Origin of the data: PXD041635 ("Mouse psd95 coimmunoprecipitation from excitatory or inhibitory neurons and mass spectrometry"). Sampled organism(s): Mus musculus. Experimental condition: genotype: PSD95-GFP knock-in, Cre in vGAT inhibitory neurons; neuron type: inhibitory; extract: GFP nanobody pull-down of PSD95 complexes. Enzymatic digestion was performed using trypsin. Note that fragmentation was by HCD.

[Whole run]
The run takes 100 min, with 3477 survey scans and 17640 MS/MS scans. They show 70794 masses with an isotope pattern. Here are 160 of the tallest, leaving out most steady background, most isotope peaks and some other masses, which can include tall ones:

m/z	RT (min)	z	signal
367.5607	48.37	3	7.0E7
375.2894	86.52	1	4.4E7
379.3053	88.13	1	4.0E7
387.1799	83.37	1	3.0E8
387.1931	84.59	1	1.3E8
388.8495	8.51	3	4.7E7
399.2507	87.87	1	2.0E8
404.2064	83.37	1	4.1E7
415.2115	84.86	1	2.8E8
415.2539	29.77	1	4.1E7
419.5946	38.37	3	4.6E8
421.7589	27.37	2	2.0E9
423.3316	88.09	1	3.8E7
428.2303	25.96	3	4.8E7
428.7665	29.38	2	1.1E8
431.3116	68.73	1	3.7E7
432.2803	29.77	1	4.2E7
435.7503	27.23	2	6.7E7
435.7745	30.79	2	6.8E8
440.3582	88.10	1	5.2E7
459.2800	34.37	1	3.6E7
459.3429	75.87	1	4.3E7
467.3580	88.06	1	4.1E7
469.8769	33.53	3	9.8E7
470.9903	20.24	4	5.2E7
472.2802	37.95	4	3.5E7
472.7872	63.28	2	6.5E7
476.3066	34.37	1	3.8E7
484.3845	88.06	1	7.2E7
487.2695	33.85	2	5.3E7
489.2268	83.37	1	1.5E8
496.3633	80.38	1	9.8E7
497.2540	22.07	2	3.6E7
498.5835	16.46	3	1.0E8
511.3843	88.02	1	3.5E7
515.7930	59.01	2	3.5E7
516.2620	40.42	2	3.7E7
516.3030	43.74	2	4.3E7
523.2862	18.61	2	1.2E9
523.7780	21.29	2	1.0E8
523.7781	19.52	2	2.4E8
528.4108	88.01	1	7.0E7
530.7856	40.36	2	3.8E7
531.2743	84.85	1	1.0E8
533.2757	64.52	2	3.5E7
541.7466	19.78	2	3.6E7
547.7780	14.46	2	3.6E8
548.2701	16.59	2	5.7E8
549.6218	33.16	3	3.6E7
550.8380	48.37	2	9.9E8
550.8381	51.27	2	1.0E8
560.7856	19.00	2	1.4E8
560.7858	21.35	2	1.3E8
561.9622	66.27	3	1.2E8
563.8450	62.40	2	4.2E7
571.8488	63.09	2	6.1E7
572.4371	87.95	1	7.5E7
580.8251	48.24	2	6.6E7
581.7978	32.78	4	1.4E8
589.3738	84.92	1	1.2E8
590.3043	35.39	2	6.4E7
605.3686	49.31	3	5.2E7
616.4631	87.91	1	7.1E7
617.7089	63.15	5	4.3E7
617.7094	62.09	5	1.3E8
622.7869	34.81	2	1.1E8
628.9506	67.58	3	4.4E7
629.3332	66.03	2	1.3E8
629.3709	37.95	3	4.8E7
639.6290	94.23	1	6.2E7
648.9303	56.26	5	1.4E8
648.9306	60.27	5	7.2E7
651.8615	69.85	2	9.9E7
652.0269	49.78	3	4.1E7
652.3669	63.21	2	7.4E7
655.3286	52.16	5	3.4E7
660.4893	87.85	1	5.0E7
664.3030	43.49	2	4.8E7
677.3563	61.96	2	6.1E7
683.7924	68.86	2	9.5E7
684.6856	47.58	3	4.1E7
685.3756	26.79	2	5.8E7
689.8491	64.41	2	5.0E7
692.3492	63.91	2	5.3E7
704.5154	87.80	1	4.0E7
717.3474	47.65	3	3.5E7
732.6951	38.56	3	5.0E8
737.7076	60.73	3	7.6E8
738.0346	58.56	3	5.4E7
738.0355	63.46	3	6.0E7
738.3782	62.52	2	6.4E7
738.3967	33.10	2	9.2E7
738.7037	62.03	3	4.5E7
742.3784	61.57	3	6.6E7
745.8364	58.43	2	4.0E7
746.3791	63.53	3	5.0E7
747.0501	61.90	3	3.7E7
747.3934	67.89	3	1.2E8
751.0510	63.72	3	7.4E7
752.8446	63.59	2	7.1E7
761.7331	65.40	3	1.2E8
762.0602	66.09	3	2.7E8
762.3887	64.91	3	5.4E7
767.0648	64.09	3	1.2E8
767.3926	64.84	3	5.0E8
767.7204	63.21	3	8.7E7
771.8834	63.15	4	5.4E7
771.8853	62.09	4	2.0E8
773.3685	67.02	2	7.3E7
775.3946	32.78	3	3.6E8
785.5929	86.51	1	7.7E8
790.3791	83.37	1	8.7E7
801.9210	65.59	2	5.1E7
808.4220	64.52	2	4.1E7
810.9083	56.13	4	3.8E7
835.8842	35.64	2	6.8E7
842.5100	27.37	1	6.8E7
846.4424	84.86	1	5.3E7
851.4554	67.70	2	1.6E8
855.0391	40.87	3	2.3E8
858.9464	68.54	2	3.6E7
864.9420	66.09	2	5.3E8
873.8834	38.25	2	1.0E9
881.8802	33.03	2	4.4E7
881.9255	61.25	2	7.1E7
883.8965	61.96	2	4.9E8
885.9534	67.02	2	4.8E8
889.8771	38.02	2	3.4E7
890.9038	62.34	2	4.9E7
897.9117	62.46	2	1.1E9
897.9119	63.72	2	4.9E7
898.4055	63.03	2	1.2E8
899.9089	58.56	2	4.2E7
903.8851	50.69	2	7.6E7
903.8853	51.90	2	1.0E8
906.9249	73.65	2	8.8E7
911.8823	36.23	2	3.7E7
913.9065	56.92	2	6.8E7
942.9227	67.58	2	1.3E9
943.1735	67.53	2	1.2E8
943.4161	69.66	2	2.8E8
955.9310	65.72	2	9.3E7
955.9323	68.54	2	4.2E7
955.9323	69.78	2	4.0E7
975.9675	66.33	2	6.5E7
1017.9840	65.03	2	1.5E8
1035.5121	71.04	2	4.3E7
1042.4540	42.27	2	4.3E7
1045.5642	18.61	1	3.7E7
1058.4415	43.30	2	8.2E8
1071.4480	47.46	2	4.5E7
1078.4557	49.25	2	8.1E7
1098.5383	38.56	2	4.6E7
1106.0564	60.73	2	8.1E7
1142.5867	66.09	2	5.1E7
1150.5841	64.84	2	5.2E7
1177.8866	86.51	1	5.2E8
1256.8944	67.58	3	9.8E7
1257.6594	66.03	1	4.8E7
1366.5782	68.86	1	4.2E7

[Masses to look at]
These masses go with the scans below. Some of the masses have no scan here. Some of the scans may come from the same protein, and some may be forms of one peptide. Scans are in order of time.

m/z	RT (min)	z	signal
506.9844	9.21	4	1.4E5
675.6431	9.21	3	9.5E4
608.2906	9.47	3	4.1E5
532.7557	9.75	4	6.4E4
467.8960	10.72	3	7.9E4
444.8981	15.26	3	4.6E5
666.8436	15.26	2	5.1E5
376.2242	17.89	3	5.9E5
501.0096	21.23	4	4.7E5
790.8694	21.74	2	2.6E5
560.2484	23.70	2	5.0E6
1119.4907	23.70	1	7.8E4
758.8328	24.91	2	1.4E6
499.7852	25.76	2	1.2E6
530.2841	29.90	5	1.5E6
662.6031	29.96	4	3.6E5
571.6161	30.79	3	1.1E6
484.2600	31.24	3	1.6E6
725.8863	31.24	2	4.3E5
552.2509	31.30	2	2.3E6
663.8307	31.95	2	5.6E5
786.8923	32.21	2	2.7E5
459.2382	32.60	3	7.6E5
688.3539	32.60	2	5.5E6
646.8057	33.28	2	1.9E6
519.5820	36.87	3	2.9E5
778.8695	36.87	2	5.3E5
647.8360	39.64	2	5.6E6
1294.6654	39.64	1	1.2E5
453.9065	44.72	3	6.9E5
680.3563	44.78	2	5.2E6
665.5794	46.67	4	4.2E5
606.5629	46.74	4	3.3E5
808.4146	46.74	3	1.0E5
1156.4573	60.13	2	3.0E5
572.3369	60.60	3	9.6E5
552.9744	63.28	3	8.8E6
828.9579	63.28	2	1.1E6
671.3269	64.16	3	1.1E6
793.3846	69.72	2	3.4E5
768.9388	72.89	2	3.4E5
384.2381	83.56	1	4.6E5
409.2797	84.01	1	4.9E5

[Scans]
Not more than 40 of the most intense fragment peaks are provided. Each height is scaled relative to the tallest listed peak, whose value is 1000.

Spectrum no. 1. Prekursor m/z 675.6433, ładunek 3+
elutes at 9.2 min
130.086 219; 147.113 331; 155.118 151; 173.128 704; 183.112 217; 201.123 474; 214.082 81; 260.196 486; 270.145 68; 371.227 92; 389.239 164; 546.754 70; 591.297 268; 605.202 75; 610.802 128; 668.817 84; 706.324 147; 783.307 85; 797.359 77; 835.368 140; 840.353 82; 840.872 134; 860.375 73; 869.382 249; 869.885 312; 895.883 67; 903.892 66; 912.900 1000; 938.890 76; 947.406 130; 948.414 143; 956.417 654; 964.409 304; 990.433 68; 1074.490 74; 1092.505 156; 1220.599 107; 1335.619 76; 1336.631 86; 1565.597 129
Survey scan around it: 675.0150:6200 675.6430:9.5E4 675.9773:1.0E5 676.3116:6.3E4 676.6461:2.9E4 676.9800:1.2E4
Matched peaks: y1 = 147.113; y2 = 260.196; y3 = 389.239; y5 = 591.297; y6 = 706.324; y7 = 835.368; y8 = 964.409; y9 = 1092.505; y9^2 = 546.754; y10 = 1220.599; y10^2 = 610.802; y11 = 1335.619; y13^2 = 797.359; y14^2 = 840.872; y15^2 = 869.382; y16^2 = 912.900; y17^2 = 956.417; b2 = 201.123; y1-NH3 = 130.086; y3-H2O = 371.227; y9-H2O = 1074.490; y15-H2O^2 = 860.375; y16-H2O^2 = 903.892; y17-H2O^2 = 947.406; b2-H2O = 183.112; b3-H2O = 270.145; a2 = 173.128; y15^2 M+1 = 869.885; y11 M+1 = 1336.631
Call: LSSGSEEDKKEEDSDEIK, probability 99%

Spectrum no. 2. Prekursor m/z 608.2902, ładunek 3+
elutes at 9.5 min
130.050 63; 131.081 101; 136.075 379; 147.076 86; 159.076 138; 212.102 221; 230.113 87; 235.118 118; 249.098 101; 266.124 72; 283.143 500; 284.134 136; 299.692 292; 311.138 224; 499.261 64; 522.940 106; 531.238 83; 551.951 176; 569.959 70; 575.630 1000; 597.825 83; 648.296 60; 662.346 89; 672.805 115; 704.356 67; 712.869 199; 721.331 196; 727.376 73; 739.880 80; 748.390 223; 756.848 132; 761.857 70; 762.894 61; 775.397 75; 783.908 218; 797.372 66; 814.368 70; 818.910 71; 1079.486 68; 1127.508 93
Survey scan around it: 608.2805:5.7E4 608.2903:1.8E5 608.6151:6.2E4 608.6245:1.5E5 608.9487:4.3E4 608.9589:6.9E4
Matched peaks: y5^2 = 299.692; y12^2 = 761.857; y13^2 = 797.372; b2 = 159.076; b3 = 230.113; b6 = 531.238; y10-H3PO4^2 = 597.825; y11-H3PO4^2 = 662.346; y12-H3PO4^2 = 712.869; y13-H3PO4^2 = 748.390; y14-H3PO4^2 = 783.908; b3-H2O = 212.102; b11-H3PO4 = 1127.508; a2 = 131.081; parent-H3PO4^3 = 575.630
Call: ASAATEQRNES[Phospho]PGRIR, probability 80%; or none of these, probability 20%

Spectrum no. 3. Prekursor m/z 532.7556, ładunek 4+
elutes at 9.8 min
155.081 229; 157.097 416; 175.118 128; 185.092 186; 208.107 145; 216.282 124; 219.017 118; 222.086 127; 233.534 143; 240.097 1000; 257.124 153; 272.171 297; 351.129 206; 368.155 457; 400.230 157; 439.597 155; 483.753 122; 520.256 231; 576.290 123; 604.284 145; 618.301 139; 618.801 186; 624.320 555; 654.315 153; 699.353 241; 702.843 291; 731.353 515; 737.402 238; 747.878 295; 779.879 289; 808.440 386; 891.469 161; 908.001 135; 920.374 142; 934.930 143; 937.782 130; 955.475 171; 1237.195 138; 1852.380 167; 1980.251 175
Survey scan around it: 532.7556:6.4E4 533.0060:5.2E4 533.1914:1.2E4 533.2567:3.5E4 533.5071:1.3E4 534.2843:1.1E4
Matched peaks: y1 = 175.118; y2 = 272.171; y3 = 400.230; y5 = 624.320; y6 = 737.402; y7 = 808.440; y8 = 955.475; y11^2 = 618.801; y12^2 = 654.315; y13^2 = 702.843; y14^2 = 731.353; y15^2 = 779.879; y15^3 = 520.256; y14-CH4SO^2 = 699.353; y15-CH4SO^2 = 747.878; b2-H2O = 240.097; b3-H2O = 368.155; internal-PG = 155.081; internal-PS-CO = 157.097; internal-PS = 185.092; internal-QQ = 257.124
Call: EQQPSPGPAGSHM[Oxidation]AISHQPR, probability 99%

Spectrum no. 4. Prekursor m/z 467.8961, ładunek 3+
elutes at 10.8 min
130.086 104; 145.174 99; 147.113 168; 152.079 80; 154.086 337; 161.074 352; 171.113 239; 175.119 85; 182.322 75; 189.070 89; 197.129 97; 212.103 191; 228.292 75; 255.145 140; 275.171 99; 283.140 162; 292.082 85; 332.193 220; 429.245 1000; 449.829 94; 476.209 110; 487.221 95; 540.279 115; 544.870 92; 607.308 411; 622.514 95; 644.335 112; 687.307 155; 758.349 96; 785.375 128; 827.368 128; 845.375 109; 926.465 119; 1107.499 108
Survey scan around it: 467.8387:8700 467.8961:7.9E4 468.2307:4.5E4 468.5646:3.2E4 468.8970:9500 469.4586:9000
Matched peaks: y1 = 147.113; y3 = 275.171; y4 = 332.193; y5 = 429.245; y7 = 644.335; y10 = 926.465; y12^2 = 607.308; b2 = 189.070; b4 = 476.209; b6 = 687.307; b7 = 758.349; b8 = 845.375; b9^2 = 487.221; y1-NH3 = 130.086; y6-NH3 = 540.279; b8-H2O = 827.368; a2 = 161.074; internal-PN = 212.103; internal-PNA = 283.140
Call: GMMRPNASQPGGAK, probability 99%

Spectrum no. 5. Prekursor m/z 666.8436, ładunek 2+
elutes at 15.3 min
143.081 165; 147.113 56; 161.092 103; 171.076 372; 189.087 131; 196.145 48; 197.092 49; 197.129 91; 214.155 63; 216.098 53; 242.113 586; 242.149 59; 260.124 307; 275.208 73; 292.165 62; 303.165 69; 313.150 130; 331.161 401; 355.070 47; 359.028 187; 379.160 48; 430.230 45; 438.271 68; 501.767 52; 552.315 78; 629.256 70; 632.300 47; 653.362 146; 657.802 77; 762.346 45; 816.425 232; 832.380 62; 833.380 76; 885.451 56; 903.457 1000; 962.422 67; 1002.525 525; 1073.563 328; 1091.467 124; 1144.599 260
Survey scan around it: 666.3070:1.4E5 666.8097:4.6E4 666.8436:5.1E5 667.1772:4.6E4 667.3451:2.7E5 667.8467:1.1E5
Matched peaks: y1 = 147.113; y2 = 275.208; y3 = 438.271; y4 = 552.315; y5 = 653.362; y6 = 816.425; y7 = 903.457; y8 = 1002.525; y8^2 = 501.767; y9 = 1073.563; y10 = 1144.599; b2 = 189.087; b3 = 260.124; b4 = 331.161; b5 = 430.230; y7-H2O = 885.451; b2-H2O = 171.076; b3-H2O = 242.113; b4-H2O = 313.150; a2 = 161.092; a4 = 303.165; internal-AA = 143.081; internal-TN = 216.098; internal-AAV = 242.149; internal-YK = 292.165; internal-YTN = 379.160
Call: STAAVSYTNYKK, probability 99%

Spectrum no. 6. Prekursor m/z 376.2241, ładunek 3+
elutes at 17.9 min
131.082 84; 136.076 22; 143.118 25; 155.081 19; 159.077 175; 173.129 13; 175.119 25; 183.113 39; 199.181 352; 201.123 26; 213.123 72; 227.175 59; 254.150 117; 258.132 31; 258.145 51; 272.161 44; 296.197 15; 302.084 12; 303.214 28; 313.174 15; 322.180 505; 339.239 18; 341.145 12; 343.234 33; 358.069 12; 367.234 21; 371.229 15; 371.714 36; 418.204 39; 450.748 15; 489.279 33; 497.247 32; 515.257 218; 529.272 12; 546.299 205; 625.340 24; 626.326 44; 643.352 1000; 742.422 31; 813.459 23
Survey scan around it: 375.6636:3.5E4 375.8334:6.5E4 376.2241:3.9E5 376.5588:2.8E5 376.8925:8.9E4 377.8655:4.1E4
Matched peaks: y2 = 303.214; y4 = 489.279; y5 = 546.299; y6 = 643.352; y6^2 = 322.180; y7 = 742.422; y7^2 = 371.714; y8 = 813.459; y9^2 = 450.748; b2 = 227.175; y5-NH3 = 529.272; y6-H2O = 625.340; y6-NH3 = 626.326; y6-H2O^2 = 313.174; b3-H2O = 296.197; b4-H2O = 367.234; a2 = 199.181; internal-SA-CO = 131.082; internal-PG = 155.081; internal-SA = 159.077; internal-LS-CO = 173.129; internal-LS-H2O = 183.113; internal-LS = 201.123; internal-VPG = 254.150; internal-SAV = 258.145; internal-LSA = 272.161; internal-PGGE = 341.145; internal-LSAV = 371.229; internal-PGGER = 497.247
Call: LLSAVPGGERK, probability 99%

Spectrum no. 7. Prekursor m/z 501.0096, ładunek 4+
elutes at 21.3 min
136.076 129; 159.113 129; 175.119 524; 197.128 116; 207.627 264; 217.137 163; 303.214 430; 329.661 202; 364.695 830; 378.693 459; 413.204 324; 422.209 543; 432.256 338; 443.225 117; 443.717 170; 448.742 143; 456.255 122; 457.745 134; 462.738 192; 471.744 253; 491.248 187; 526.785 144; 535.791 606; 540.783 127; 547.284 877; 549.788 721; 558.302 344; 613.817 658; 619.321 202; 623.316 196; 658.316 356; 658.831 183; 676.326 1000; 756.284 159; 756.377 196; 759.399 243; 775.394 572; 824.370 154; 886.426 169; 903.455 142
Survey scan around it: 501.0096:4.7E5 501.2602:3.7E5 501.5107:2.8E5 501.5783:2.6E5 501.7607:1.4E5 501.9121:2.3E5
Matched peaks: y1 = 175.119; y2 = 303.214; y3 = 432.256; y4 = 547.284; y5 = 676.326; y6 = 775.394; y7 = 903.455; b4 = 456.255; b5 = 619.321; b6 = 756.377; b6^2 = 378.693; b7^2 = 422.209; b8^2 = 471.744; b10^2 = 549.788; b11^2 = 613.817; y3-H2O^2 = 207.627; y5-H2O = 658.316; y5-H2O^2 = 329.661; y7-NH3 = 886.426; y7-H2O^2 = 443.225; y7-NH3^2 = 443.717; b7-H2O^2 = 413.204; b8-H2O^2 = 462.738; b9-H2O^2 = 491.248; b10-H2O^2 = 540.783; Y immonium = 136.076
Call: GLREYHSVGVQVEDEKR, probability 99%

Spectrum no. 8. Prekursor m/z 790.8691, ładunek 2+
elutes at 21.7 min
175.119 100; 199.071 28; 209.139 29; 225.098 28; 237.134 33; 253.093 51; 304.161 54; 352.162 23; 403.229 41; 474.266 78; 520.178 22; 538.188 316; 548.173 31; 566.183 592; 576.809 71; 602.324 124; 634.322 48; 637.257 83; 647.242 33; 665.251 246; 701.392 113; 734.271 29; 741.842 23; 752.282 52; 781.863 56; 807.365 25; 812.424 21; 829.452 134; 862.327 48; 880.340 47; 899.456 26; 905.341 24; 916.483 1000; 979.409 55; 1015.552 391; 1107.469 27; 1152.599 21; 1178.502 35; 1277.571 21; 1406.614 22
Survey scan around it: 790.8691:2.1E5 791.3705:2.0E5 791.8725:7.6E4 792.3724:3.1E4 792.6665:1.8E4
Matched peaks: y1 = 175.119; y2 = 304.161; y3 = 403.229; y4 = 474.266; y5 = 602.324; y6 = 701.392; y7 = 829.452; y8 = 916.483; y9 = 1015.552; y10 = 1152.599; y10^2 = 576.809; y11^2 = 634.322; b2 = 199.071; b5 = 566.183; b6 = 665.251; b7 = 752.282; b8 = 880.340; b9 = 979.409; b10 = 1107.469; b11 = 1178.502; b12 = 1277.571; b13 = 1406.614; y7-NH3 = 812.424; y8-NH3 = 899.456; b5-H2O = 548.173; b6-H2O = 647.242; b7-H2O = 734.271; b8-H2O = 862.327; a5 = 538.188; a6 = 637.257; parent-H2O^2 = 781.863; internal-HV-CO = 209.139; internal-DH-CO = 225.098; internal-HV = 237.134; internal-DH = 253.093; internal-DHV = 352.162
Call: TN[Ammonia-loss]DDHVSQVQAVER, probability 75%; or none of these, probability 25%

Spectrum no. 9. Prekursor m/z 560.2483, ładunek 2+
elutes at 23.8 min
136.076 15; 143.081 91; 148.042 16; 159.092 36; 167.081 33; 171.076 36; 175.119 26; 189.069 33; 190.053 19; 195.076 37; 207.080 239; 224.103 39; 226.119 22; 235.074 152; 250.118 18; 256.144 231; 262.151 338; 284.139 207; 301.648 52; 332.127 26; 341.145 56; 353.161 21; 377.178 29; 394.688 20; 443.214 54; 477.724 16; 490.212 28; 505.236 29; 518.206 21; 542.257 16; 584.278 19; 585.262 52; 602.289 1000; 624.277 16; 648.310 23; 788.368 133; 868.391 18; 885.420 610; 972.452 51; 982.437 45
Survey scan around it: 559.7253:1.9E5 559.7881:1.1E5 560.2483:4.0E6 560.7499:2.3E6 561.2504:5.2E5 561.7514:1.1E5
Matched peaks: y1 = 175.119; y2 = 262.151; y3 = 377.178; y4 = 505.236; y5 = 602.289; y5^2 = 301.648; y6 = 788.368; y6^2 = 394.688; y7 = 885.420; y7^2 = 443.214; y8 = 972.452; b2 = 235.074; b3 = 332.127; b4 = 518.206; y5-H2O = 584.278; y5-NH3 = 585.262; y7-NH3 = 868.391; y8-H2O^2 = 477.724; b2-CH4SO = 171.076; a2 = 207.080; a4 = 490.212; internal-PQ = 226.119; internal-PW-CO = 256.144; internal-PW = 284.139; internal-PQD = 341.145; internal-PWPQD = 624.277; W immonium = 159.092
Call: M[Oxidation]SPWPQDSR, probability 99%

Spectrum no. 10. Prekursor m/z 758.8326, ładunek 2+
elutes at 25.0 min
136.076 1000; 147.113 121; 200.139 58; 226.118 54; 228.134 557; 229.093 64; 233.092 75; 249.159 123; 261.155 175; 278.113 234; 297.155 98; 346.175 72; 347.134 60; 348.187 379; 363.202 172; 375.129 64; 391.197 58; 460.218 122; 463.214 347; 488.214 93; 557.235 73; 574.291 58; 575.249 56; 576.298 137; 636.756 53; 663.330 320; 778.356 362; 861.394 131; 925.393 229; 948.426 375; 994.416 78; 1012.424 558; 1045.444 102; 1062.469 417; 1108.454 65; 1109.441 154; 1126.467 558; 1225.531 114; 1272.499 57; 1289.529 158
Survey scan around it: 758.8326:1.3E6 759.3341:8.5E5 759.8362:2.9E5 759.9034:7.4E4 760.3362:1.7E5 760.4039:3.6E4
Matched peaks: y1 = 147.113; y2 = 261.155; y3 = 348.187; y4 = 463.214; y5 = 576.298; y6 = 663.330; y7 = 778.356; y8 = 925.393; y9 = 1012.424; y10 = 1126.467; y11 = 1289.529; b3 = 228.134; b4 = 391.197; y8-CH4SO = 861.394; y9-CH4SO = 948.426; y9-H2O = 994.416; y10-CH4SO = 1062.469; y10-H2O = 1108.454; y10-NH3 = 1109.441; y11-CH4SO = 1225.531; y11-NH3 = 1272.499; y11-NH3^2 = 636.756; b5-NH3 = 488.214; b6-NH3 = 575.249; a3 = 200.139; a4 = 363.202; internal-YN = 278.113; Y immonium = 136.076
Call: GGLYNSM[Oxidation]DSLDSNK, probability 99%

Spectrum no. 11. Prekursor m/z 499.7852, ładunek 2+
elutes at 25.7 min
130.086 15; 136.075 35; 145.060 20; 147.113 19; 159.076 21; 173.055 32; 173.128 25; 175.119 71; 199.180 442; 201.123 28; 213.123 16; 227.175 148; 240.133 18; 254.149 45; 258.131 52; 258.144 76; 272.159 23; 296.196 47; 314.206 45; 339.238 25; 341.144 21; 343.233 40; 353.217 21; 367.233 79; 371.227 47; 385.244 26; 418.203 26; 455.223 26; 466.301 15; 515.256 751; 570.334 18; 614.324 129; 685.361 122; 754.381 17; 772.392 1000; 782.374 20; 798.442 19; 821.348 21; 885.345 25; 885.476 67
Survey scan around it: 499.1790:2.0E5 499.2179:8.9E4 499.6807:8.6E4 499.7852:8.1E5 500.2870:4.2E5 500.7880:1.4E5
Against scan 6, this peptide measures about 128.09 Da lighter. Shared peaks include that scan's b2. Shifted by that mass, divided by the ion's charge: that scan's y2 to 175.119 (y1 here), y5 to 418.203 (y4 here), y6 to 515.256 (y5 here), y6^2 to 258.131 (y5^2 here), y7 to 614.324 (y6 here).
Matched peaks: y1 = 175.119; y4 = 418.203; y5 = 515.256; y5^2 = 258.131; y6 = 614.324; y7 = 685.361; y8 = 772.392; y9 = 885.476; b2 = 227.175; b3 = 314.206; b4 = 385.244; y8-H2O = 754.381; b3-H2O = 296.196; b4-H2O = 367.233; b5-H2O = 466.301; a2 = 199.180; internal-SA = 159.076; internal-LS-CO = 173.128; internal-LS = 201.123; internal-SAV-H2O = 240.133; internal-VPG = 254.149; internal-SAV = 258.144; internal-LSA = 272.159; internal-PGGE = 341.144; internal-LSAV = 371.227
Call: LLSAVPGGER, probability 99%

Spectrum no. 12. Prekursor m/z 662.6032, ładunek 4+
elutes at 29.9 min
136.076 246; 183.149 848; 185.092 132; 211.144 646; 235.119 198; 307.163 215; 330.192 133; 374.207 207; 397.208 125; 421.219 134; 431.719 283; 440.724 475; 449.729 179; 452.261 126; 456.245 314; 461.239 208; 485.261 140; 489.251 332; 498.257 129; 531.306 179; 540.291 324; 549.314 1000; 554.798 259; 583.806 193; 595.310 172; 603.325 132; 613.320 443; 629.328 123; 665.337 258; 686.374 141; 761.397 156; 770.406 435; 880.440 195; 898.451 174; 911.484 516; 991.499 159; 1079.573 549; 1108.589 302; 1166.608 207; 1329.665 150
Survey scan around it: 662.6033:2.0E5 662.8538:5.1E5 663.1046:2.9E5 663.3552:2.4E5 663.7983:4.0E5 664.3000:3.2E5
Matched peaks: y4 = 452.261; y5 = 549.314; y6 = 686.374; y8 = 911.484; y8^2 = 456.245; y10 = 1079.573; y10^2 = 540.291; y11 = 1166.608; y11^2 = 583.806; y12 = 1329.665; y12^2 = 665.337; y14^2 = 770.406; b2 = 235.119; b4 = 485.261; b5 = 613.320; b5^2 = 307.163; b8 = 898.451; b8^2 = 449.729; b9^2 = 498.257; b10 = 1108.589; b10^2 = 554.798; b11^2 = 603.325; y14-H2O^2 = 761.397; b3-H2O = 330.192; b5-H2O = 595.310; b7-H2O^2 = 397.208; b8-H2O = 880.440; b8-H2O^2 = 440.724; b9-H2O^2 = 489.251; internal-PL-CO = 183.149; internal-SP = 185.092; internal-PL = 211.144; internal-PLY = 374.207; internal-PLYS = 461.239; internal-PLYSPA = 629.328; Y immonium = 136.076
Call: HPLHQPTSPLPLYSPAPQHPPAHK, probability 99%

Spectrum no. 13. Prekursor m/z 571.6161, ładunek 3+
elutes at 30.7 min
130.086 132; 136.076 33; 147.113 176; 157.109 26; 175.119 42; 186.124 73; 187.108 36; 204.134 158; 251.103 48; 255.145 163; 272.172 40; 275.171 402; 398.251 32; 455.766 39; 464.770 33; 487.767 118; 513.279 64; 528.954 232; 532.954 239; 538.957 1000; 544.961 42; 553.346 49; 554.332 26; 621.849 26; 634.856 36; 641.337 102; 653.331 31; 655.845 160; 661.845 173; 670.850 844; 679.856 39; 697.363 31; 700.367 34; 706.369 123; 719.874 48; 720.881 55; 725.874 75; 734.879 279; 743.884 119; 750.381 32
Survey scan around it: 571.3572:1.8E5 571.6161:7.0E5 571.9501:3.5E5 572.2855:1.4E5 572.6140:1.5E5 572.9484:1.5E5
Matched peaks: y1 = 147.113; y2 = 204.134; y3 = 275.171; y9^2 = 487.767; b4 = 398.251; y1-NH3 = 130.086; y2-H2O = 186.124; y2-NH3 = 187.108; b7-H3PO4 = 641.337; b9-H3PO4^2 = 455.766; b10-H3PO4^2 = 513.279; b13-H3PO4^2 = 670.850; b14-H3PO4^2 = 706.369; b15-H3PO4^2 = 734.879; parent-H3PO4^3 = 538.957
Call: RGALSSS[Phospho]LRDLSDAGK, probability 35%; or RGALS[Phospho]SSLRDLSDAGK, probability 35%; or RGALSS[Phospho]SLRDLSDAGK, probability 15%
The doubt is over which residue is modified.

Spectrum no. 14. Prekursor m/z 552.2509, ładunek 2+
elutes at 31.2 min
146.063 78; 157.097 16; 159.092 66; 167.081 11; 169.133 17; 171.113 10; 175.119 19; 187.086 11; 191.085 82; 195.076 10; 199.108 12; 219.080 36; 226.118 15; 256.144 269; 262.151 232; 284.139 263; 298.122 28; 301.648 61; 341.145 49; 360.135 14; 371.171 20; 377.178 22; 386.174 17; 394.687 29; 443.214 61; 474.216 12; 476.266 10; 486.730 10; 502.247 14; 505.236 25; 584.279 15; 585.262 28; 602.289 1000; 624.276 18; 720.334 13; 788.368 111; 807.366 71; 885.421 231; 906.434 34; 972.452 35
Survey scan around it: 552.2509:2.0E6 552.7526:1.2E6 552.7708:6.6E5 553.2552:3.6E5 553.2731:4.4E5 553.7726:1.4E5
Against scan 9, the neutral mass is about 15.99 Da lighter. Shared peaks include that scan's y4, y5, y5^2, y6, y6^2, y7, y7^2 and y8. Moved by the same mass: that scan's b2 to 219.080.
Matched peaks: y1 = 175.119; y2 = 262.151; y3 = 377.178; y4 = 505.236; y5 = 602.289; y5^2 = 301.648; y6 = 788.368; y6^2 = 394.687; y7 = 885.421; y7^2 = 443.214; y8 = 972.452; y8^2 = 486.730; b2 = 219.080; y5-H2O = 584.279; y5-NH3 = 585.262; y6-NH3^2 = 386.174; b3-H2O = 298.122; a2 = 191.085; internal-PQ = 226.118; internal-PW-CO = 256.144; internal-PW = 284.139; internal-PQD = 341.145; internal-SPW = 371.171; internal-PWPQD = 624.276; W immonium = 159.092
Call: MSPWPQDSR, probability 99%

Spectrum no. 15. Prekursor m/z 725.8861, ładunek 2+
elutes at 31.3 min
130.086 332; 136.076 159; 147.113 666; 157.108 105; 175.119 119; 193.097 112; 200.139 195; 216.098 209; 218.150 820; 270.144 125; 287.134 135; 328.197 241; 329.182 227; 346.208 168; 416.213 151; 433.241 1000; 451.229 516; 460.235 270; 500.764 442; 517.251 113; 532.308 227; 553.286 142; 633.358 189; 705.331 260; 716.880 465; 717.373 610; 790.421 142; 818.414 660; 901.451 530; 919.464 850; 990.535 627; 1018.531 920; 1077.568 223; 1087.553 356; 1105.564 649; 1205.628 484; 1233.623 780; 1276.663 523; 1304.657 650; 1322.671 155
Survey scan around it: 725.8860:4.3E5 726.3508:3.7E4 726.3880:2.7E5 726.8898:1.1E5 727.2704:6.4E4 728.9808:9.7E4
Matched peaks: y1 = 147.113; y2 = 218.150; y3 = 346.208; y4 = 433.241; y5 = 532.308; y6 = 633.358; b4 = 517.251; b6 = 705.331; b7 = 818.414; b8 = 919.464; b8^2 = 460.235; b9 = 1018.531; b10 = 1105.564; b10^2 = 553.286; b11 = 1233.623; b12 = 1304.657; y1-NH3 = 130.086; y2-H2O = 200.139; y3-H2O = 328.197; y3-NH3 = 329.182; y4-NH3 = 416.213; y12-H2O = 1276.663; b8-H2O = 901.451; b8-H2O^2 = 451.229; b9-H2O^2 = 500.764; b10-H2O = 1087.553; a7 = 790.421; a9 = 990.535; a10 = 1077.568; a11 = 1205.628; parent-H2O^2 = 716.880; parent-NH3^2 = 717.373; internal-SQ = 216.098; internal-SQA = 287.134
Call: RSSWSTLTVSQAK, probability 99%

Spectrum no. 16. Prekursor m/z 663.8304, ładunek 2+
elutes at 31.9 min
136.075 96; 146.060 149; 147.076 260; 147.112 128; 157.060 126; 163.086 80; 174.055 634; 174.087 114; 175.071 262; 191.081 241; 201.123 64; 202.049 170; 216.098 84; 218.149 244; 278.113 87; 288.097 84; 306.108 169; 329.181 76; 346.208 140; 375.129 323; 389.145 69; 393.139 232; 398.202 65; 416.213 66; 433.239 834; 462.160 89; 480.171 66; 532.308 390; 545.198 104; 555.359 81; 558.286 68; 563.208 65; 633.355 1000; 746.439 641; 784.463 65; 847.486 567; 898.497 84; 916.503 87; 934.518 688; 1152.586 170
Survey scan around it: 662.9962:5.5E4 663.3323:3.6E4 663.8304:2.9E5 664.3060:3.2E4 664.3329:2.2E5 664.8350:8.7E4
Compared with scan 15, the neutral mass is about 124.11 Da lighter. Recurring here: that scan's y1, y2, y3, y4, y5 and y6. Moved by the same mass: scan 15's b4 to 393.139 (b3 here).
Matched peaks: y1 = 147.112; y2 = 218.149; y3 = 346.208; y4 = 433.239; y5 = 532.308; y6 = 633.355; y7 = 746.439; y8 = 847.486; y9 = 934.518; y10 = 1152.586; b2 = 175.071; b3 = 393.139; b4 = 480.171; y2-NH3 = 201.123; y3-NH3 = 329.181; y4-NH3 = 416.213; y9-H2O = 916.503; b2-H2O = 157.060; b3-H2O = 375.129; b4-H2O = 462.160; b5-H2O = 563.208; a2 = 147.076; internal-SQ = 216.098; internal-SW[Dioxidation]-CO = 278.113; internal-SW[Dioxidation]-H2O = 288.097; internal-SW[Dioxidation] = 306.108
Call: SSW[Dioxidation]STLTVSQAK, probability 90%

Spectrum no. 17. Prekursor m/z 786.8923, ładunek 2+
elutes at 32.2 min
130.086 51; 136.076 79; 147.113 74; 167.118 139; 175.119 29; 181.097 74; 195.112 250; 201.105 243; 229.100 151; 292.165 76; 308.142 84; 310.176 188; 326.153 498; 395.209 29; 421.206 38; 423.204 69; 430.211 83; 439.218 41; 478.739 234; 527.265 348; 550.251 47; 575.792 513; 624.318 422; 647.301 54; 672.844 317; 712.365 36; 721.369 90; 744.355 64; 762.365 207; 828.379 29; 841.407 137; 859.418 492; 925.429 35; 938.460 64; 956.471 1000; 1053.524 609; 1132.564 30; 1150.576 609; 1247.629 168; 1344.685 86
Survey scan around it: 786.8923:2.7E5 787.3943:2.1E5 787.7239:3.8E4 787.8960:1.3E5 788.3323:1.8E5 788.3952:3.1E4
Matched peaks: y1 = 147.113; y2 = 310.176; y3 = 439.218; y6 = 762.365; y7 = 859.418; y7^2 = 430.211; y8 = 956.471; y8^2 = 478.739; y9 = 1053.524; y9^2 = 527.265; y10 = 1150.576; y10^2 = 575.792; y11 = 1247.629; y11^2 = 624.318; y12 = 1344.685; y12^2 = 672.844; y13^2 = 721.369; b2 = 229.100; b3 = 326.153; b4 = 423.204; y1-NH3 = 130.086; y2-H2O = 292.165; y3-H2O = 421.206; y4-H2O = 550.251; y5-H2O = 647.301; y6-H2O = 744.355; y7-H2O = 841.407; y8-H2O = 938.460; y10-H2O = 1132.564; y13-H2O^2 = 712.365; b3-H2O = 308.142; a2 = 201.105; a4 = 395.209; internal-PP-CO = 167.118; internal-PP = 195.112; Y immonium = 136.076
Call: MPPPPPPPPPEEYK, probability 99%

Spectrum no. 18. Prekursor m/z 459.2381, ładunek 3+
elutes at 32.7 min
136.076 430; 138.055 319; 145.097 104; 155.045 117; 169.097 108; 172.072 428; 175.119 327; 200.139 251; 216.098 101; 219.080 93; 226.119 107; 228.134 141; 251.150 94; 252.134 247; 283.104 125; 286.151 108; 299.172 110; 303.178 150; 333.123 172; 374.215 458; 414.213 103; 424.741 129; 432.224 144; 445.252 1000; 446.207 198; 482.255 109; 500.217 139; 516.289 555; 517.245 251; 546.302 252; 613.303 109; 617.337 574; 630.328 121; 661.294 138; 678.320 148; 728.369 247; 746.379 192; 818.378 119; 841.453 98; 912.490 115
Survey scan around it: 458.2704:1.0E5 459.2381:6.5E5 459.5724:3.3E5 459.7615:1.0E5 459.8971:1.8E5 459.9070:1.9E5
Matched peaks: y1 = 175.119; y2 = 303.178; y3 = 374.215; y4 = 445.252; y5 = 516.289; y6 = 617.337; y7 = 746.379; b2 = 219.080; b3 = 333.123; b4 = 446.207; b5 = 517.245; b6 = 630.328; y2-NH3 = 286.151; y7-H2O = 728.369; y8-H2O = 841.453; y9-H2O = 912.490; b5-NH3 = 500.217; b6-NH3 = 613.303; internal-NL-CO = 200.139; internal-NL = 228.134; internal-NLA = 299.172
Call: AM[Oxidation]NLALETAAAQR, probability 99%

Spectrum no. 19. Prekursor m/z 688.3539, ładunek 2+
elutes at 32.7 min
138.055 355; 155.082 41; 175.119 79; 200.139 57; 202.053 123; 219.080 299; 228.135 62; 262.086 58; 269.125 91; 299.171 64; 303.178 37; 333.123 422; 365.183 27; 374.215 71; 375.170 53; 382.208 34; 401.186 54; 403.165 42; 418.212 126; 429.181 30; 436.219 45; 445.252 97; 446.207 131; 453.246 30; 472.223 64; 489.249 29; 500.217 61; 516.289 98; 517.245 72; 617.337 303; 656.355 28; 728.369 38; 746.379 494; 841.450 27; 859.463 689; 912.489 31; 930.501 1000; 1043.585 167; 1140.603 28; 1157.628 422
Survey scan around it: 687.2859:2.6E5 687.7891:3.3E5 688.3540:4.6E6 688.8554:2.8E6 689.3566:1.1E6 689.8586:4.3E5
The same neutral mass as scan 18, at another charge and at about the same time. Shared peaks include scan 18's b5, y1, y2, y3, y4, y5, y6 and y7.
Matched peaks: y1 = 175.119; y2 = 303.178; y3 = 374.215; y4 = 445.252; y5 = 516.289; y6 = 617.337; y7 = 746.379; y8 = 859.463; y9 = 930.501; y10 = 1043.585; y11 = 1157.628; b2 = 219.080; b3 = 333.123; b4 = 446.207; b5 = 517.245; y7-H2O = 728.369; y7-NH3^2 = 365.183; y8-H2O = 841.450; y9-H2O = 912.489; y11-NH3 = 1140.603; b2-CH4SO = 155.082; b3-CH4SO = 269.125; b4-CH4SO = 382.208; b4-NH3 = 429.181; b5-CH4SO = 453.246; b5-NH3 = 500.217; a4 = 418.212; a5 = 489.249; parent-CH4SO^2 = 656.355; internal-NL-CO = 200.139; internal-NL = 228.135; internal-M[Oxidation]N = 262.086; internal-NLA = 299.171; internal-M[Oxidation]NL = 375.170
Call: AM[Oxidation]NLALETAAAQR, probability 99%

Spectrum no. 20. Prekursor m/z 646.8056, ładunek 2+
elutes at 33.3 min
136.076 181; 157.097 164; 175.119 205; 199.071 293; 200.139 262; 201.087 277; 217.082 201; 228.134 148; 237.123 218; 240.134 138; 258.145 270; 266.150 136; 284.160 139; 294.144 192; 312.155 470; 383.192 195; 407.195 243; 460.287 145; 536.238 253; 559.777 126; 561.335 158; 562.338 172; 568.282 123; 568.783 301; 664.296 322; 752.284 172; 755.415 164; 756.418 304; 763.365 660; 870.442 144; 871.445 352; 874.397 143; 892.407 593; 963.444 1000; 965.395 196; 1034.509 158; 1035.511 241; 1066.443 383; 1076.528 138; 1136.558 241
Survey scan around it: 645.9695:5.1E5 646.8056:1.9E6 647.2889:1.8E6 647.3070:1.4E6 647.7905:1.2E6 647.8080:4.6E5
Matched peaks: y3 = 407.195; y4 = 536.238; y5 = 664.296; y6 = 763.365; y7 = 892.407; y8 = 963.444; y9 = 1076.528; b2 = 217.082; y2-H2O = 258.145; y7-H2O = 874.397; b2-H2O = 199.071; b3-H2O = 312.155; b4-H2O = 383.192; internal-VQ-CO = 200.139; internal-AE = 201.087; internal-VQ = 228.134
Call: ESIAEVQEMEK, probability 99%

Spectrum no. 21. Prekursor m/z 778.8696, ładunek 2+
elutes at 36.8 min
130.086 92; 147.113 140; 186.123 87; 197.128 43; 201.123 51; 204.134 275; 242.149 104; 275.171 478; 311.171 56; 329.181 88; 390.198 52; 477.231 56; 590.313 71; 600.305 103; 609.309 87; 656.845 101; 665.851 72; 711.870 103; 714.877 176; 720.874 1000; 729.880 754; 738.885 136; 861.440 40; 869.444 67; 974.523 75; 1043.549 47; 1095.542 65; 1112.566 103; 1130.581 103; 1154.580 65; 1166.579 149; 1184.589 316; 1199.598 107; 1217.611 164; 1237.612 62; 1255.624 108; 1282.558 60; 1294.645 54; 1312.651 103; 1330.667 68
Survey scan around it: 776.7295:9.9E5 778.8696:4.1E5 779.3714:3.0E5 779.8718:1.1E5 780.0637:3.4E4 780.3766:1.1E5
Matched peaks: y1 = 147.113; y2 = 204.134; y3 = 275.171; y4 = 390.198; y5 = 477.231; y6 = 590.313; y8 = 861.440; y9 = 974.523; b3 = 242.149; b4 = 329.181; b12 = 1282.558; y1-NH3 = 130.086; y2-H2O = 186.123; y10-H3PO4 = 1043.549; y11-H3PO4 = 1130.581; y12-H3PO4 = 1217.611; y12-H3PO4^2 = 609.309; y13-H3PO4^2 = 665.851; b4-H2O = 311.171; b9-H3PO4 = 869.444; b12-H3PO4 = 1184.589; b13-H3PO4 = 1255.624; b14-H3PO4 = 1312.651; parent-H3PO4^2 = 729.880; internal-LS = 201.123
Call: GALSSS[Phospho]LRDLSDAGK, probability 85%; or GALSS[Phospho]SLRDLSDAGK, probability 15%
The doubt is over which residue is modified.

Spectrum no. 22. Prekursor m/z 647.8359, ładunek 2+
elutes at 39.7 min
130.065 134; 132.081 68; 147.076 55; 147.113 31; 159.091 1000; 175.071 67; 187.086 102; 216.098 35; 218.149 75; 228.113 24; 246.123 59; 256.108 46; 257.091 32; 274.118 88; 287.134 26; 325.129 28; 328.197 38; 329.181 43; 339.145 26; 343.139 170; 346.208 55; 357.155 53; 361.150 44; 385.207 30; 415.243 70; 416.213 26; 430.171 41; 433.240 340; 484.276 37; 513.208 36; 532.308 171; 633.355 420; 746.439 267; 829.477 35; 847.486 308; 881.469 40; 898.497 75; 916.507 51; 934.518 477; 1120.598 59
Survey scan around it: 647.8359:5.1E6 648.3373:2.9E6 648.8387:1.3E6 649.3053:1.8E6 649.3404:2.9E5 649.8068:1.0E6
Compared with scan 16, this peptide measures about 31.99 Da lighter. Shared peaks include that scan's y2, y3, y4, y5, y6, y7, y8 and y9. Shifted by that mass: scan 16's b3 to 361.150, y10 to 1120.598.
Matched peaks: y1 = 147.113; y2 = 218.149; y3 = 346.208; y4 = 433.240; y5 = 532.308; y6 = 633.355; y7 = 746.439; y8 = 847.486; y9 = 934.518; y10 = 1120.598; b2 = 175.071; b3 = 361.150; y3-H2O = 328.197; y3-NH3 = 329.181; y4-NH3 = 416.213; y8-H2O = 829.477; y8-H2O^2 = 415.243; y9-H2O = 916.507; b3-H2O = 343.139; b4-H2O = 430.171; a2 = 147.076; internal-SQ = 216.098; internal-SW-CO = 246.123; internal-SW-H2O = 256.108; internal-SW = 274.118; internal-SQA = 287.134; W immonium = 159.091
Call: SSWSTLTVSQAK, probability 99%

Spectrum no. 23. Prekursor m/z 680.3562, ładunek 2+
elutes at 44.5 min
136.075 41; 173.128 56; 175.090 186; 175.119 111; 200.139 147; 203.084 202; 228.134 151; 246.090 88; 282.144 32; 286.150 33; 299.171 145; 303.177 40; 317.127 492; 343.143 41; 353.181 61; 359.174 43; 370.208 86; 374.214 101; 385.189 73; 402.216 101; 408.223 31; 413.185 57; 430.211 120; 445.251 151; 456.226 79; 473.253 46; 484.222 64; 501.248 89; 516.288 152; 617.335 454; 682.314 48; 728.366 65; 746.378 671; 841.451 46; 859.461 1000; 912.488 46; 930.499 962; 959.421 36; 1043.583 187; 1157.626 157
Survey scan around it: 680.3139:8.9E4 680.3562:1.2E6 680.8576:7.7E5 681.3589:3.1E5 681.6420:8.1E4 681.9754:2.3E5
Relative to scan 18, this peptide measures about 15.99 Da lighter. Shared peaks include that scan's y1, y2, y3, y4, y5, y6 and y7. Shifted by that mass: scan 18's b2 to 203.084, b3 to 317.127, b4 to 430.211, b5 to 501.248.
Matched peaks: y1 = 175.119; y2 = 303.177; y3 = 374.214; y4 = 445.251; y5 = 516.288; y6 = 617.335; y7 = 746.378; y8 = 859.461; y9 = 930.499; y10 = 1043.583; y11 = 1157.626; b2 = 203.084; b3 = 317.127; b4 = 430.211; b5 = 501.248; y2-NH3 = 286.150; y7-H2O = 728.366; y8-H2O = 841.451; y9-H2O = 912.488; b4-NH3 = 413.185; b5-NH3 = 484.222; a2 = 175.090; a4 = 402.216; a5 = 473.253; internal-NL-CO = 200.139; internal-NL = 228.134; internal-MN = 246.090; internal-NLA = 299.171; internal-MNL = 359.174
Call: AMNLALETAAAQR, probability 99%

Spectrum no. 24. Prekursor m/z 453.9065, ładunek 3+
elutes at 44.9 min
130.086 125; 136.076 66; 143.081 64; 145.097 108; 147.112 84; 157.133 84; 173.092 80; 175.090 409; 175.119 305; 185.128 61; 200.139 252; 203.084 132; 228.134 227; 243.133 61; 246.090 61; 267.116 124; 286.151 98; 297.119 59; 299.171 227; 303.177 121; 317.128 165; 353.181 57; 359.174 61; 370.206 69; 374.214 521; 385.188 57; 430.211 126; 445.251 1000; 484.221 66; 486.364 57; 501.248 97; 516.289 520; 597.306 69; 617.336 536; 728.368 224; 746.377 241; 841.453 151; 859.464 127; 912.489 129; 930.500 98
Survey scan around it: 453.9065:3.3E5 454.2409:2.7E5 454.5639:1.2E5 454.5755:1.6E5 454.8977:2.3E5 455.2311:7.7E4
Same neutral mass as scan 23, at another charge and at about the same time. Recurring here: scan 23's y2, y3, y4, y5, y6, y7, y8 and y9.
Matched peaks: y1 = 175.119; y2 = 303.177; y3 = 374.214; y4 = 445.251; y5 = 516.289; y6 = 617.336; y7 = 746.377; y8 = 859.464; y9 = 930.500; b2 = 203.084; b3 = 317.128; b4 = 430.211; b5 = 501.248; y2-NH3 = 286.151; y7-H2O = 728.368; y8-H2O = 841.453; y9-H2O = 912.489; b5-NH3 = 484.221; b6-NH3 = 597.306; a2 = 175.090; internal-AA = 143.081; internal-TA-CO = 145.097; internal-LA-CO = 157.133; internal-TA = 173.092; internal-LA = 185.128; internal-NL-CO = 200.139; internal-NL = 228.134; internal-LE = 243.133; internal-MN = 246.090; internal-NLA = 299.171; internal-MNL = 359.174
Call: AMNLALETAAAQR, probability 99%

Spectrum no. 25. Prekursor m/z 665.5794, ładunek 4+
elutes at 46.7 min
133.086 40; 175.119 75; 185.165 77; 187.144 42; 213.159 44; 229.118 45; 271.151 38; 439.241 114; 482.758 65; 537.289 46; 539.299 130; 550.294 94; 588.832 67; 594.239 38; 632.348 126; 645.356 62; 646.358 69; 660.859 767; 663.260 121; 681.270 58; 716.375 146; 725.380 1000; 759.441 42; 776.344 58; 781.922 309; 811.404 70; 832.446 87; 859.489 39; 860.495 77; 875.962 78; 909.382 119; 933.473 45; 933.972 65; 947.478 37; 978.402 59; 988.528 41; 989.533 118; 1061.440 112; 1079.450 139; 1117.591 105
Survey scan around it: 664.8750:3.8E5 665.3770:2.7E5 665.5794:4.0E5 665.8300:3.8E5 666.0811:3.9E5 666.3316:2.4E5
Matched peaks: y1 = 175.119; y4 = 537.289; y7^2 = 439.241; y8^2 = 482.758; y9^2 = 539.299; y10^2 = 588.832; y11^2 = 632.348; y12^2 = 660.859; y13^2 = 725.380; y14^2 = 781.922; y15^2 = 832.446; y16^2 = 875.962; y17^2 = 933.473; b2 = 271.151; b5 = 594.239; b6 = 681.270; b8 = 909.382; y8-NH3 = 947.478; y13-H2O^2 = 716.375; b6-H2O = 663.260; b7-H2O = 776.344; b8-H3PO4 = 811.404; b9-H2O = 978.402; b10-H2O = 1079.450; internal-VI-CO = 185.165; internal-VI = 213.159; internal-LD = 229.118; y17^2 M+1 = 933.972
Call: RNS[Phospho]VGSLDSTIEGSVISSPRPHQR, probability 90%

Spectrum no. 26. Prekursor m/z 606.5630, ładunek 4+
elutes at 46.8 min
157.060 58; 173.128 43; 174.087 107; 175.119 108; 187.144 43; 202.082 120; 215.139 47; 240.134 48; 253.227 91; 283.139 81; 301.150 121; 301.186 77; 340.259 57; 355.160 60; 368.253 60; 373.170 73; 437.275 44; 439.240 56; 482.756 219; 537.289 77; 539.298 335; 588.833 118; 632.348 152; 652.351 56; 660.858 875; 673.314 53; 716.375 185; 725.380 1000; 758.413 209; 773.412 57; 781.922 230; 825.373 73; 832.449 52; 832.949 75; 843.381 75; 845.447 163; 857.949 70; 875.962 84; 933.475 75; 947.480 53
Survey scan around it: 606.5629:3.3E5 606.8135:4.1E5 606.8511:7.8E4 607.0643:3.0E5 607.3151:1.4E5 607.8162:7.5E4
Relative to scan 25, this peptide measures about 236.07 Da lighter. Shared peaks include that scan's y10^2, y11^2, y12^2, y13^2, y14^2, y15^2, y16^2 and y17^2. Moved by the same mass: scan 25's b8 to 673.314 (b7 here).
Matched peaks: y1 = 175.119; y4 = 537.289; y7^2 = 439.240; y8^2 = 482.756; y9^2 = 539.298; y10^2 = 588.833; y11^2 = 632.348; y12^2 = 660.858; y13^2 = 725.380; y14^2 = 781.922; y15^2 = 832.449; y16^2 = 875.962; y17^2 = 933.475; b2 = 202.082; b3 = 301.150; b7 = 673.314; y6-NH3 = 773.412; y8-NH3 = 947.480; y12-NH3^2 = 652.351; y13-H2O^2 = 716.375; b3-H2O = 283.139; b9-H2O = 843.381; a2 = 174.087; internal-TI-CO = 187.144; internal-TI = 215.139; internal-GSLD = 373.170; y15^2 M+1 = 832.949
Call: NSVGSLDSTIEGSVISSPRPHQR, probability 99%

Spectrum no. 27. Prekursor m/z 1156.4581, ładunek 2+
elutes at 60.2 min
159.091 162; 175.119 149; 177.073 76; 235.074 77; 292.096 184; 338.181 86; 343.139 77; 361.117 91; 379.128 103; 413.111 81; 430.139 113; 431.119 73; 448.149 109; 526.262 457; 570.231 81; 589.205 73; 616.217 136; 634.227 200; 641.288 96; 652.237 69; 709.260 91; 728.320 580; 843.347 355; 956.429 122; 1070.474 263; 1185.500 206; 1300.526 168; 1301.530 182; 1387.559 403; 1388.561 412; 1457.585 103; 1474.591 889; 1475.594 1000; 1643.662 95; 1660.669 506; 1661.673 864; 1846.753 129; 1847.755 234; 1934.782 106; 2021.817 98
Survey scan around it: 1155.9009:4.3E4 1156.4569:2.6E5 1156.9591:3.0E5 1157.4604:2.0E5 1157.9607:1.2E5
Matched peaks: y1 = 175.119; y2 = 338.181; y4 = 526.262; y5 = 641.288; y6 = 728.320; y7 = 843.347; y8 = 956.429; y9 = 1070.474; y10 = 1185.500; y11 = 1300.526; y12 = 1387.559; y13 = 1474.591; y14 = 1660.669; y15 = 1846.753; b3 = 292.096; b4 = 379.128; b6 = 652.237; b4-H2O = 361.117; b5-H2O = 448.149; b6-H2O = 634.227; internal-M[Oxidation]S = 235.074; W immonium = 159.091; y11 M+1 = 1301.530; y12 M+1 = 1388.561; y13 M+1 = 1475.594; y14 M+1 = 1661.673; y15 M+1 = 1847.755
Call: SGM[Oxidation]SSWWSSDDNLDSDSTYR, probability 99%

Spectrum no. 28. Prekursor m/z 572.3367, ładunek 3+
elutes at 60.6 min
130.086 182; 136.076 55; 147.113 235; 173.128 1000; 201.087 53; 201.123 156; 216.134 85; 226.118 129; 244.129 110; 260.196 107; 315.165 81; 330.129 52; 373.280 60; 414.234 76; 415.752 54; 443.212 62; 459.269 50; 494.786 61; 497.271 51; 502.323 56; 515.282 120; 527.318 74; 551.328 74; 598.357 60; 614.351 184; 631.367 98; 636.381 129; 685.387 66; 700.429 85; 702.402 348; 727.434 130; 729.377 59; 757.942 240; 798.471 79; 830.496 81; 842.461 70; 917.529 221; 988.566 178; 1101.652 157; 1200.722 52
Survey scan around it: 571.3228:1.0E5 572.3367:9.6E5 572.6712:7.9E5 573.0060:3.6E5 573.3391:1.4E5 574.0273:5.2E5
Matched peaks: y1 = 147.113; y2 = 260.196; y3 = 373.280; y4 = 502.323; y5 = 631.367; y6 = 702.402; y7 = 830.496; y7^2 = 415.752; y8 = 917.529; y8^2 = 459.269; y9 = 988.566; y9^2 = 494.786; y10 = 1101.652; y10^2 = 551.328; y11 = 1200.722; y12^2 = 636.381; y13^2 = 700.429; y14^2 = 757.942; b2 = 201.123; b5 = 515.282; b6 = 614.351; b7 = 727.434; b8 = 798.471; y1-NH3 = 130.086; b5-H2O = 497.271; a2 = 173.128; internal-AE = 201.087; internal-SK = 216.134; internal-DK = 244.129; internal-DKA = 315.165; internal-AEE = 330.129; internal-DKAV = 414.234; internal-AEEL = 443.212
Call: SIDKAVLASKAEELLK, probability 99%

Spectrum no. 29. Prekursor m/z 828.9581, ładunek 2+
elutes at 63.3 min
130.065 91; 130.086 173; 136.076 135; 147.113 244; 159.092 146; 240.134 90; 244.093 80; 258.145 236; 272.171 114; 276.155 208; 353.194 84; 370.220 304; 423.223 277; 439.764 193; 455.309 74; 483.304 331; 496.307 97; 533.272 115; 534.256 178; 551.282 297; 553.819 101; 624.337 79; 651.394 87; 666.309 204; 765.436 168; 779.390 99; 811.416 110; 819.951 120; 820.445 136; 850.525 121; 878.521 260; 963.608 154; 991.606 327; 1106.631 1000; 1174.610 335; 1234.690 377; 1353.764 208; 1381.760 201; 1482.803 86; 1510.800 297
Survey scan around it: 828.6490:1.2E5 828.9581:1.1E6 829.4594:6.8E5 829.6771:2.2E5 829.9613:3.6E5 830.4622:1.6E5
Matched peaks: y1 = 147.113; y2 = 276.155; y3 = 423.223; y4 = 551.282; y5 = 666.309; y6 = 779.390; y10 = 1174.610; b3 = 370.220; b4 = 483.304; b6 = 651.394; b7 = 765.436; b8 = 878.521; b8^2 = 439.764; b9 = 991.606; b9^2 = 496.307; b10 = 1106.631; b10^2 = 553.819; b11 = 1234.690; b12 = 1381.760; b13 = 1510.800; y1-NH3 = 130.086; y2-H2O = 258.145; y4-H2O = 533.272; y4-NH3 = 534.256; b3-NH3 = 353.194; a4 = 455.309; a8 = 850.525; a9 = 963.608; a12 = 1353.764; a13 = 1482.803; parent-H2O^2 = 819.951; parent-NH3^2 = 820.445; internal-DQ = 244.093; internal-PANLLD = 624.337
Call: VNRIPANLLDQFEK, probability 99%

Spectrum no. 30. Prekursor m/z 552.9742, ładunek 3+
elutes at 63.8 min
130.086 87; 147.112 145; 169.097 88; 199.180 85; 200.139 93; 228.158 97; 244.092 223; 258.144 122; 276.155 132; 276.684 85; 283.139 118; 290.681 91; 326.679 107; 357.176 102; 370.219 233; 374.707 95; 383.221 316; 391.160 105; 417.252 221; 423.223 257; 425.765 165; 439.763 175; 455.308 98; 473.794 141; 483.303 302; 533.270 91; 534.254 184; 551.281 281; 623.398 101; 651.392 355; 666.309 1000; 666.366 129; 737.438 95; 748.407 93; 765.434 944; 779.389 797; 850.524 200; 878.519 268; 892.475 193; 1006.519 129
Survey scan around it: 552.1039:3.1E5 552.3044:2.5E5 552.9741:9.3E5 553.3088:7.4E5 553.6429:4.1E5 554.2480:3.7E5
The same neutral mass as scan 29, in a different charge state and at about the same time. Shared peaks include that scan's b8, b8^2, y1, y2, y3, y4, y5 and y6.
Matched peaks: y1 = 147.112; y2 = 276.155; y3 = 423.223; y4 = 551.281; y5 = 666.309; y6 = 779.389; y7 = 892.475; y8 = 1006.519; b3 = 370.219; b4 = 483.303; b5^2 = 290.681; b6 = 651.392; b7 = 765.434; b7^2 = 383.221; b8 = 878.519; b8^2 = 439.763; y1-NH3 = 130.086; y2-H2O = 258.144; y4-H2O = 533.270; y4-NH3 = 534.254; b7-NH3 = 748.407; b7-NH3^2 = 374.707; a4 = 455.308; a6 = 623.398; a7 = 737.438; a8 = 850.524; internal-PA = 169.097; internal-DQ = 244.092; internal-PAN = 283.139; internal-LDQ = 357.176; internal-DQF = 391.160
Call: VNRIPANLLDQFEK, probability 99%

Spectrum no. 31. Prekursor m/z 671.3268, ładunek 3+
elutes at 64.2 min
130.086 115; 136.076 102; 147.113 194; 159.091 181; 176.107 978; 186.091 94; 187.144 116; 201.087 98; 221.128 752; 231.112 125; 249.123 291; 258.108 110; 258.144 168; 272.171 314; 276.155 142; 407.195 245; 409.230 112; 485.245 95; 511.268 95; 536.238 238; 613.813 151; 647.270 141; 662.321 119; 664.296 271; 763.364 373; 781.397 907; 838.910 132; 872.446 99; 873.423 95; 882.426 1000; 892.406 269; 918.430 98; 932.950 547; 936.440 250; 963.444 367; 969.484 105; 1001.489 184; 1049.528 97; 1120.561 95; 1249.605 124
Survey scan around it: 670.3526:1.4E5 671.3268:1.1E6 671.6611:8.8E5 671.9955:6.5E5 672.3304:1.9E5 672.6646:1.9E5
Relative to scan 20, the neutral mass is about 719.36 Da heavier. Shared peaks include scan 20's y3, y4, y5, y6, y7 and y8. Moved by the same mass: scan 20's b2 to 936.440 (b8 here).
Matched peaks: y1 = 147.113; y2 = 276.155; y3 = 407.195; y4 = 536.238; y5 = 664.296; y6 = 763.364; y7 = 892.406; y8 = 963.444; y13^2 = 781.397; y14^2 = 838.910; y15^2 = 882.426; y16^2 = 932.950; b2 = 249.123; b8 = 936.440; b9 = 1049.528; b10 = 1120.561; b11 = 1249.605; y1-NH3 = 130.086; y2-H2O = 258.144; y5-NH3 = 647.270; y15-H2O^2 = 873.423; b2-H2O = 231.112; b8-H2O = 918.430; a2 = 221.128; internal-AE = 201.087; internal-QE = 258.108
Call: FTSDLRESIAEVQEMEK, probability 99%

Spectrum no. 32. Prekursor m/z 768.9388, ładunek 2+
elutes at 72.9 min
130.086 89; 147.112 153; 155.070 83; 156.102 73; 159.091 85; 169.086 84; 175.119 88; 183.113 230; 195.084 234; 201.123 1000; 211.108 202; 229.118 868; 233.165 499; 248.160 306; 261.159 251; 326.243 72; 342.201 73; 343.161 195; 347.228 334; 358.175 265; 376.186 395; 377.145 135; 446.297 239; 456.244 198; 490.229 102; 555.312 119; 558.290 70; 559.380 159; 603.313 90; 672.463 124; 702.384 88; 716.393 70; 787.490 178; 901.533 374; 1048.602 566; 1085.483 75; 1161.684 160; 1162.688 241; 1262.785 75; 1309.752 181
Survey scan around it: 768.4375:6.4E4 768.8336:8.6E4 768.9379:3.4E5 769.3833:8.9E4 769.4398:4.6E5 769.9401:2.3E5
Matched peaks: y1 = 147.112; y2 = 248.160; y3 = 347.228; y4 = 446.297; y5 = 559.380; y6 = 672.463; y7 = 787.490; y8 = 901.533; y9 = 1048.602; y10 = 1161.684; b2 = 229.118; b3 = 376.186; y1-NH3 = 130.086; b2-H2O = 211.108; b3-H2O = 358.175; a2 = 201.123; internal-FL-CO = 233.165; internal-FL = 261.159; internal-LLV = 326.243; internal-DLL = 342.201; internal-NDL = 343.161; internal-FND = 377.145; internal-NDLL = 456.244; internal-LFND = 490.229
Call: EVFLFNDLLVVTK, probability 99%

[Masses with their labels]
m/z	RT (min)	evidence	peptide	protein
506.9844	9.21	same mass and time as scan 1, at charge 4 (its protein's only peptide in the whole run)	LSSGSEEDKKEEDSDEIK	Chordc1 (rests on one peptide)
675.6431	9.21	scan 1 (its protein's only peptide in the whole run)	LSSGSEEDKKEEDSDEIK	Chordc1 (rests on one peptide)
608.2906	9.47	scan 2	ASAATEQRNES[Phospho]PGRIR (uncertain)	Dlgap2, if the peptide is right
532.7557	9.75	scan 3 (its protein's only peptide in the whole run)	EQQPSPGPAGSHM[Oxidation]AISHQPR	MKIAA0450 protein (Q6ZQB0) (rests on one peptide)
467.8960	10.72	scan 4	GMMRPNASQPGGAK	Iqsec2
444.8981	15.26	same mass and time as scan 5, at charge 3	STAAVSYTNYKK	Dlgap2
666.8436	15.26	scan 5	STAAVSYTNYKK	Dlgap2
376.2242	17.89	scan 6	LLSAVPGGERK	Iqsec2
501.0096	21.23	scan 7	GLREYHSVGVQVEDEKR	Dlgap2
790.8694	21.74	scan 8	TN[Ammonia-loss]DDHVSQVQAVER (uncertain)	Iqsec2, if the peptide is right
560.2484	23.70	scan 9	M[Oxidation]SPWPQDSR	Dlgap2
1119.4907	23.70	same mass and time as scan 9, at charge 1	M[Oxidation]SPWPQDSR	Dlgap2
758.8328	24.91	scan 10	GGLYNSM[Oxidation]DSLDSNK	Dlgap2
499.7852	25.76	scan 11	LLSAVPGGER	Iqsec2
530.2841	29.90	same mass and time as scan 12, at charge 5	HPLHQPTSPLPLYSPAPQHPPAHK	Iqsec2
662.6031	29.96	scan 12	HPLHQPTSPLPLYSPAPQHPPAHK	Iqsec2
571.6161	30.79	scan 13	RGALSSS[Phospho]LRDLSDAGK (site uncertain)	Iqsec2
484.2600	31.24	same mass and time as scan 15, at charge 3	RSSWSTLTVSQAK	Dlgap2
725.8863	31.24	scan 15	RSSWSTLTVSQAK	Dlgap2
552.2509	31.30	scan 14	MSPWPQDSR	Dlgap2
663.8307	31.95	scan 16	SSW[Dioxidation]STLTVSQAK	Dlgap2
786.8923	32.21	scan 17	MPPPPPPPPPEEYK	Iqsec2
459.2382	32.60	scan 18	AM[Oxidation]NLALETAAAQR	Dlgap2
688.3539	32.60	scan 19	AM[Oxidation]NLALETAAAQR	Dlgap2
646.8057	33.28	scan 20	ESIAEVQEMEK	Iqsec2
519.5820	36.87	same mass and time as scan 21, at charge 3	GALSSS[Phospho]LRDLSDAGK (site uncertain)	Iqsec2
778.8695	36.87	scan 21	GALSSS[Phospho]LRDLSDAGK (site uncertain)	Iqsec2
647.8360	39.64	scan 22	SSWSTLTVSQAK	Dlgap2
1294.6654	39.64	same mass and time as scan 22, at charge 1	SSWSTLTVSQAK	Dlgap2
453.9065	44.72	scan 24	AMNLALETAAAQR	Dlgap2
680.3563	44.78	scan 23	AMNLALETAAAQR	Dlgap2
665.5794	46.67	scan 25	RNS[Phospho]VGSLDSTIEGSVISSPRPHQR	Iqsec2
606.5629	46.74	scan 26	NSVGSLDSTIEGSVISSPRPHQR	Iqsec2
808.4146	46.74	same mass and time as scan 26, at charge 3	NSVGSLDSTIEGSVISSPRPHQR	Iqsec2
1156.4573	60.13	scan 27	SGM[Oxidation]SSWWSSDDNLDSDSTYR	Dlgap2
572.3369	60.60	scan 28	SIDKAVLASKAEELLK	Dlgap2
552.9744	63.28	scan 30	VNRIPANLLDQFEK	Dlgap2
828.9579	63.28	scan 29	VNRIPANLLDQFEK	Dlgap2
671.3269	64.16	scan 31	FTSDLRESIAEVQEMEK	Iqsec2
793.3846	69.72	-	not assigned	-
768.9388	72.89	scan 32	EVFLFNDLLVVTK	Iqsec2
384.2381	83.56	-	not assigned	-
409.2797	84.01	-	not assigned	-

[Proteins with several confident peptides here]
- Scans 4, 6, 11, 12, 13, 17, 20, 21, 25, 26, 31 and 32: 12 peptides of IQ motif and SEC7 domain-containing protein 2 (Iqsec2, Q5DU25). These scans cover residues 986-998, 1036-1046, 1062-1078, 1090-1103, 1127-1142, 1146-1183 and 1349-1372 of its 1478 residues. Scan 8 may belong here too.
- Scans 5, 7, 9, 10, 14, 15, 16, 18, 19, 22, 23, 24, 27, 28, 29 and 30: 10 peptides of Disks large-associated protein 2 (Dlgap2, Q8BJ42). These scans cover residues 188-201, 294-313, 371-383, 604-615, 653-688, 700-715 and 751-767 of its 1059 residues. Scan 2 may belong here too.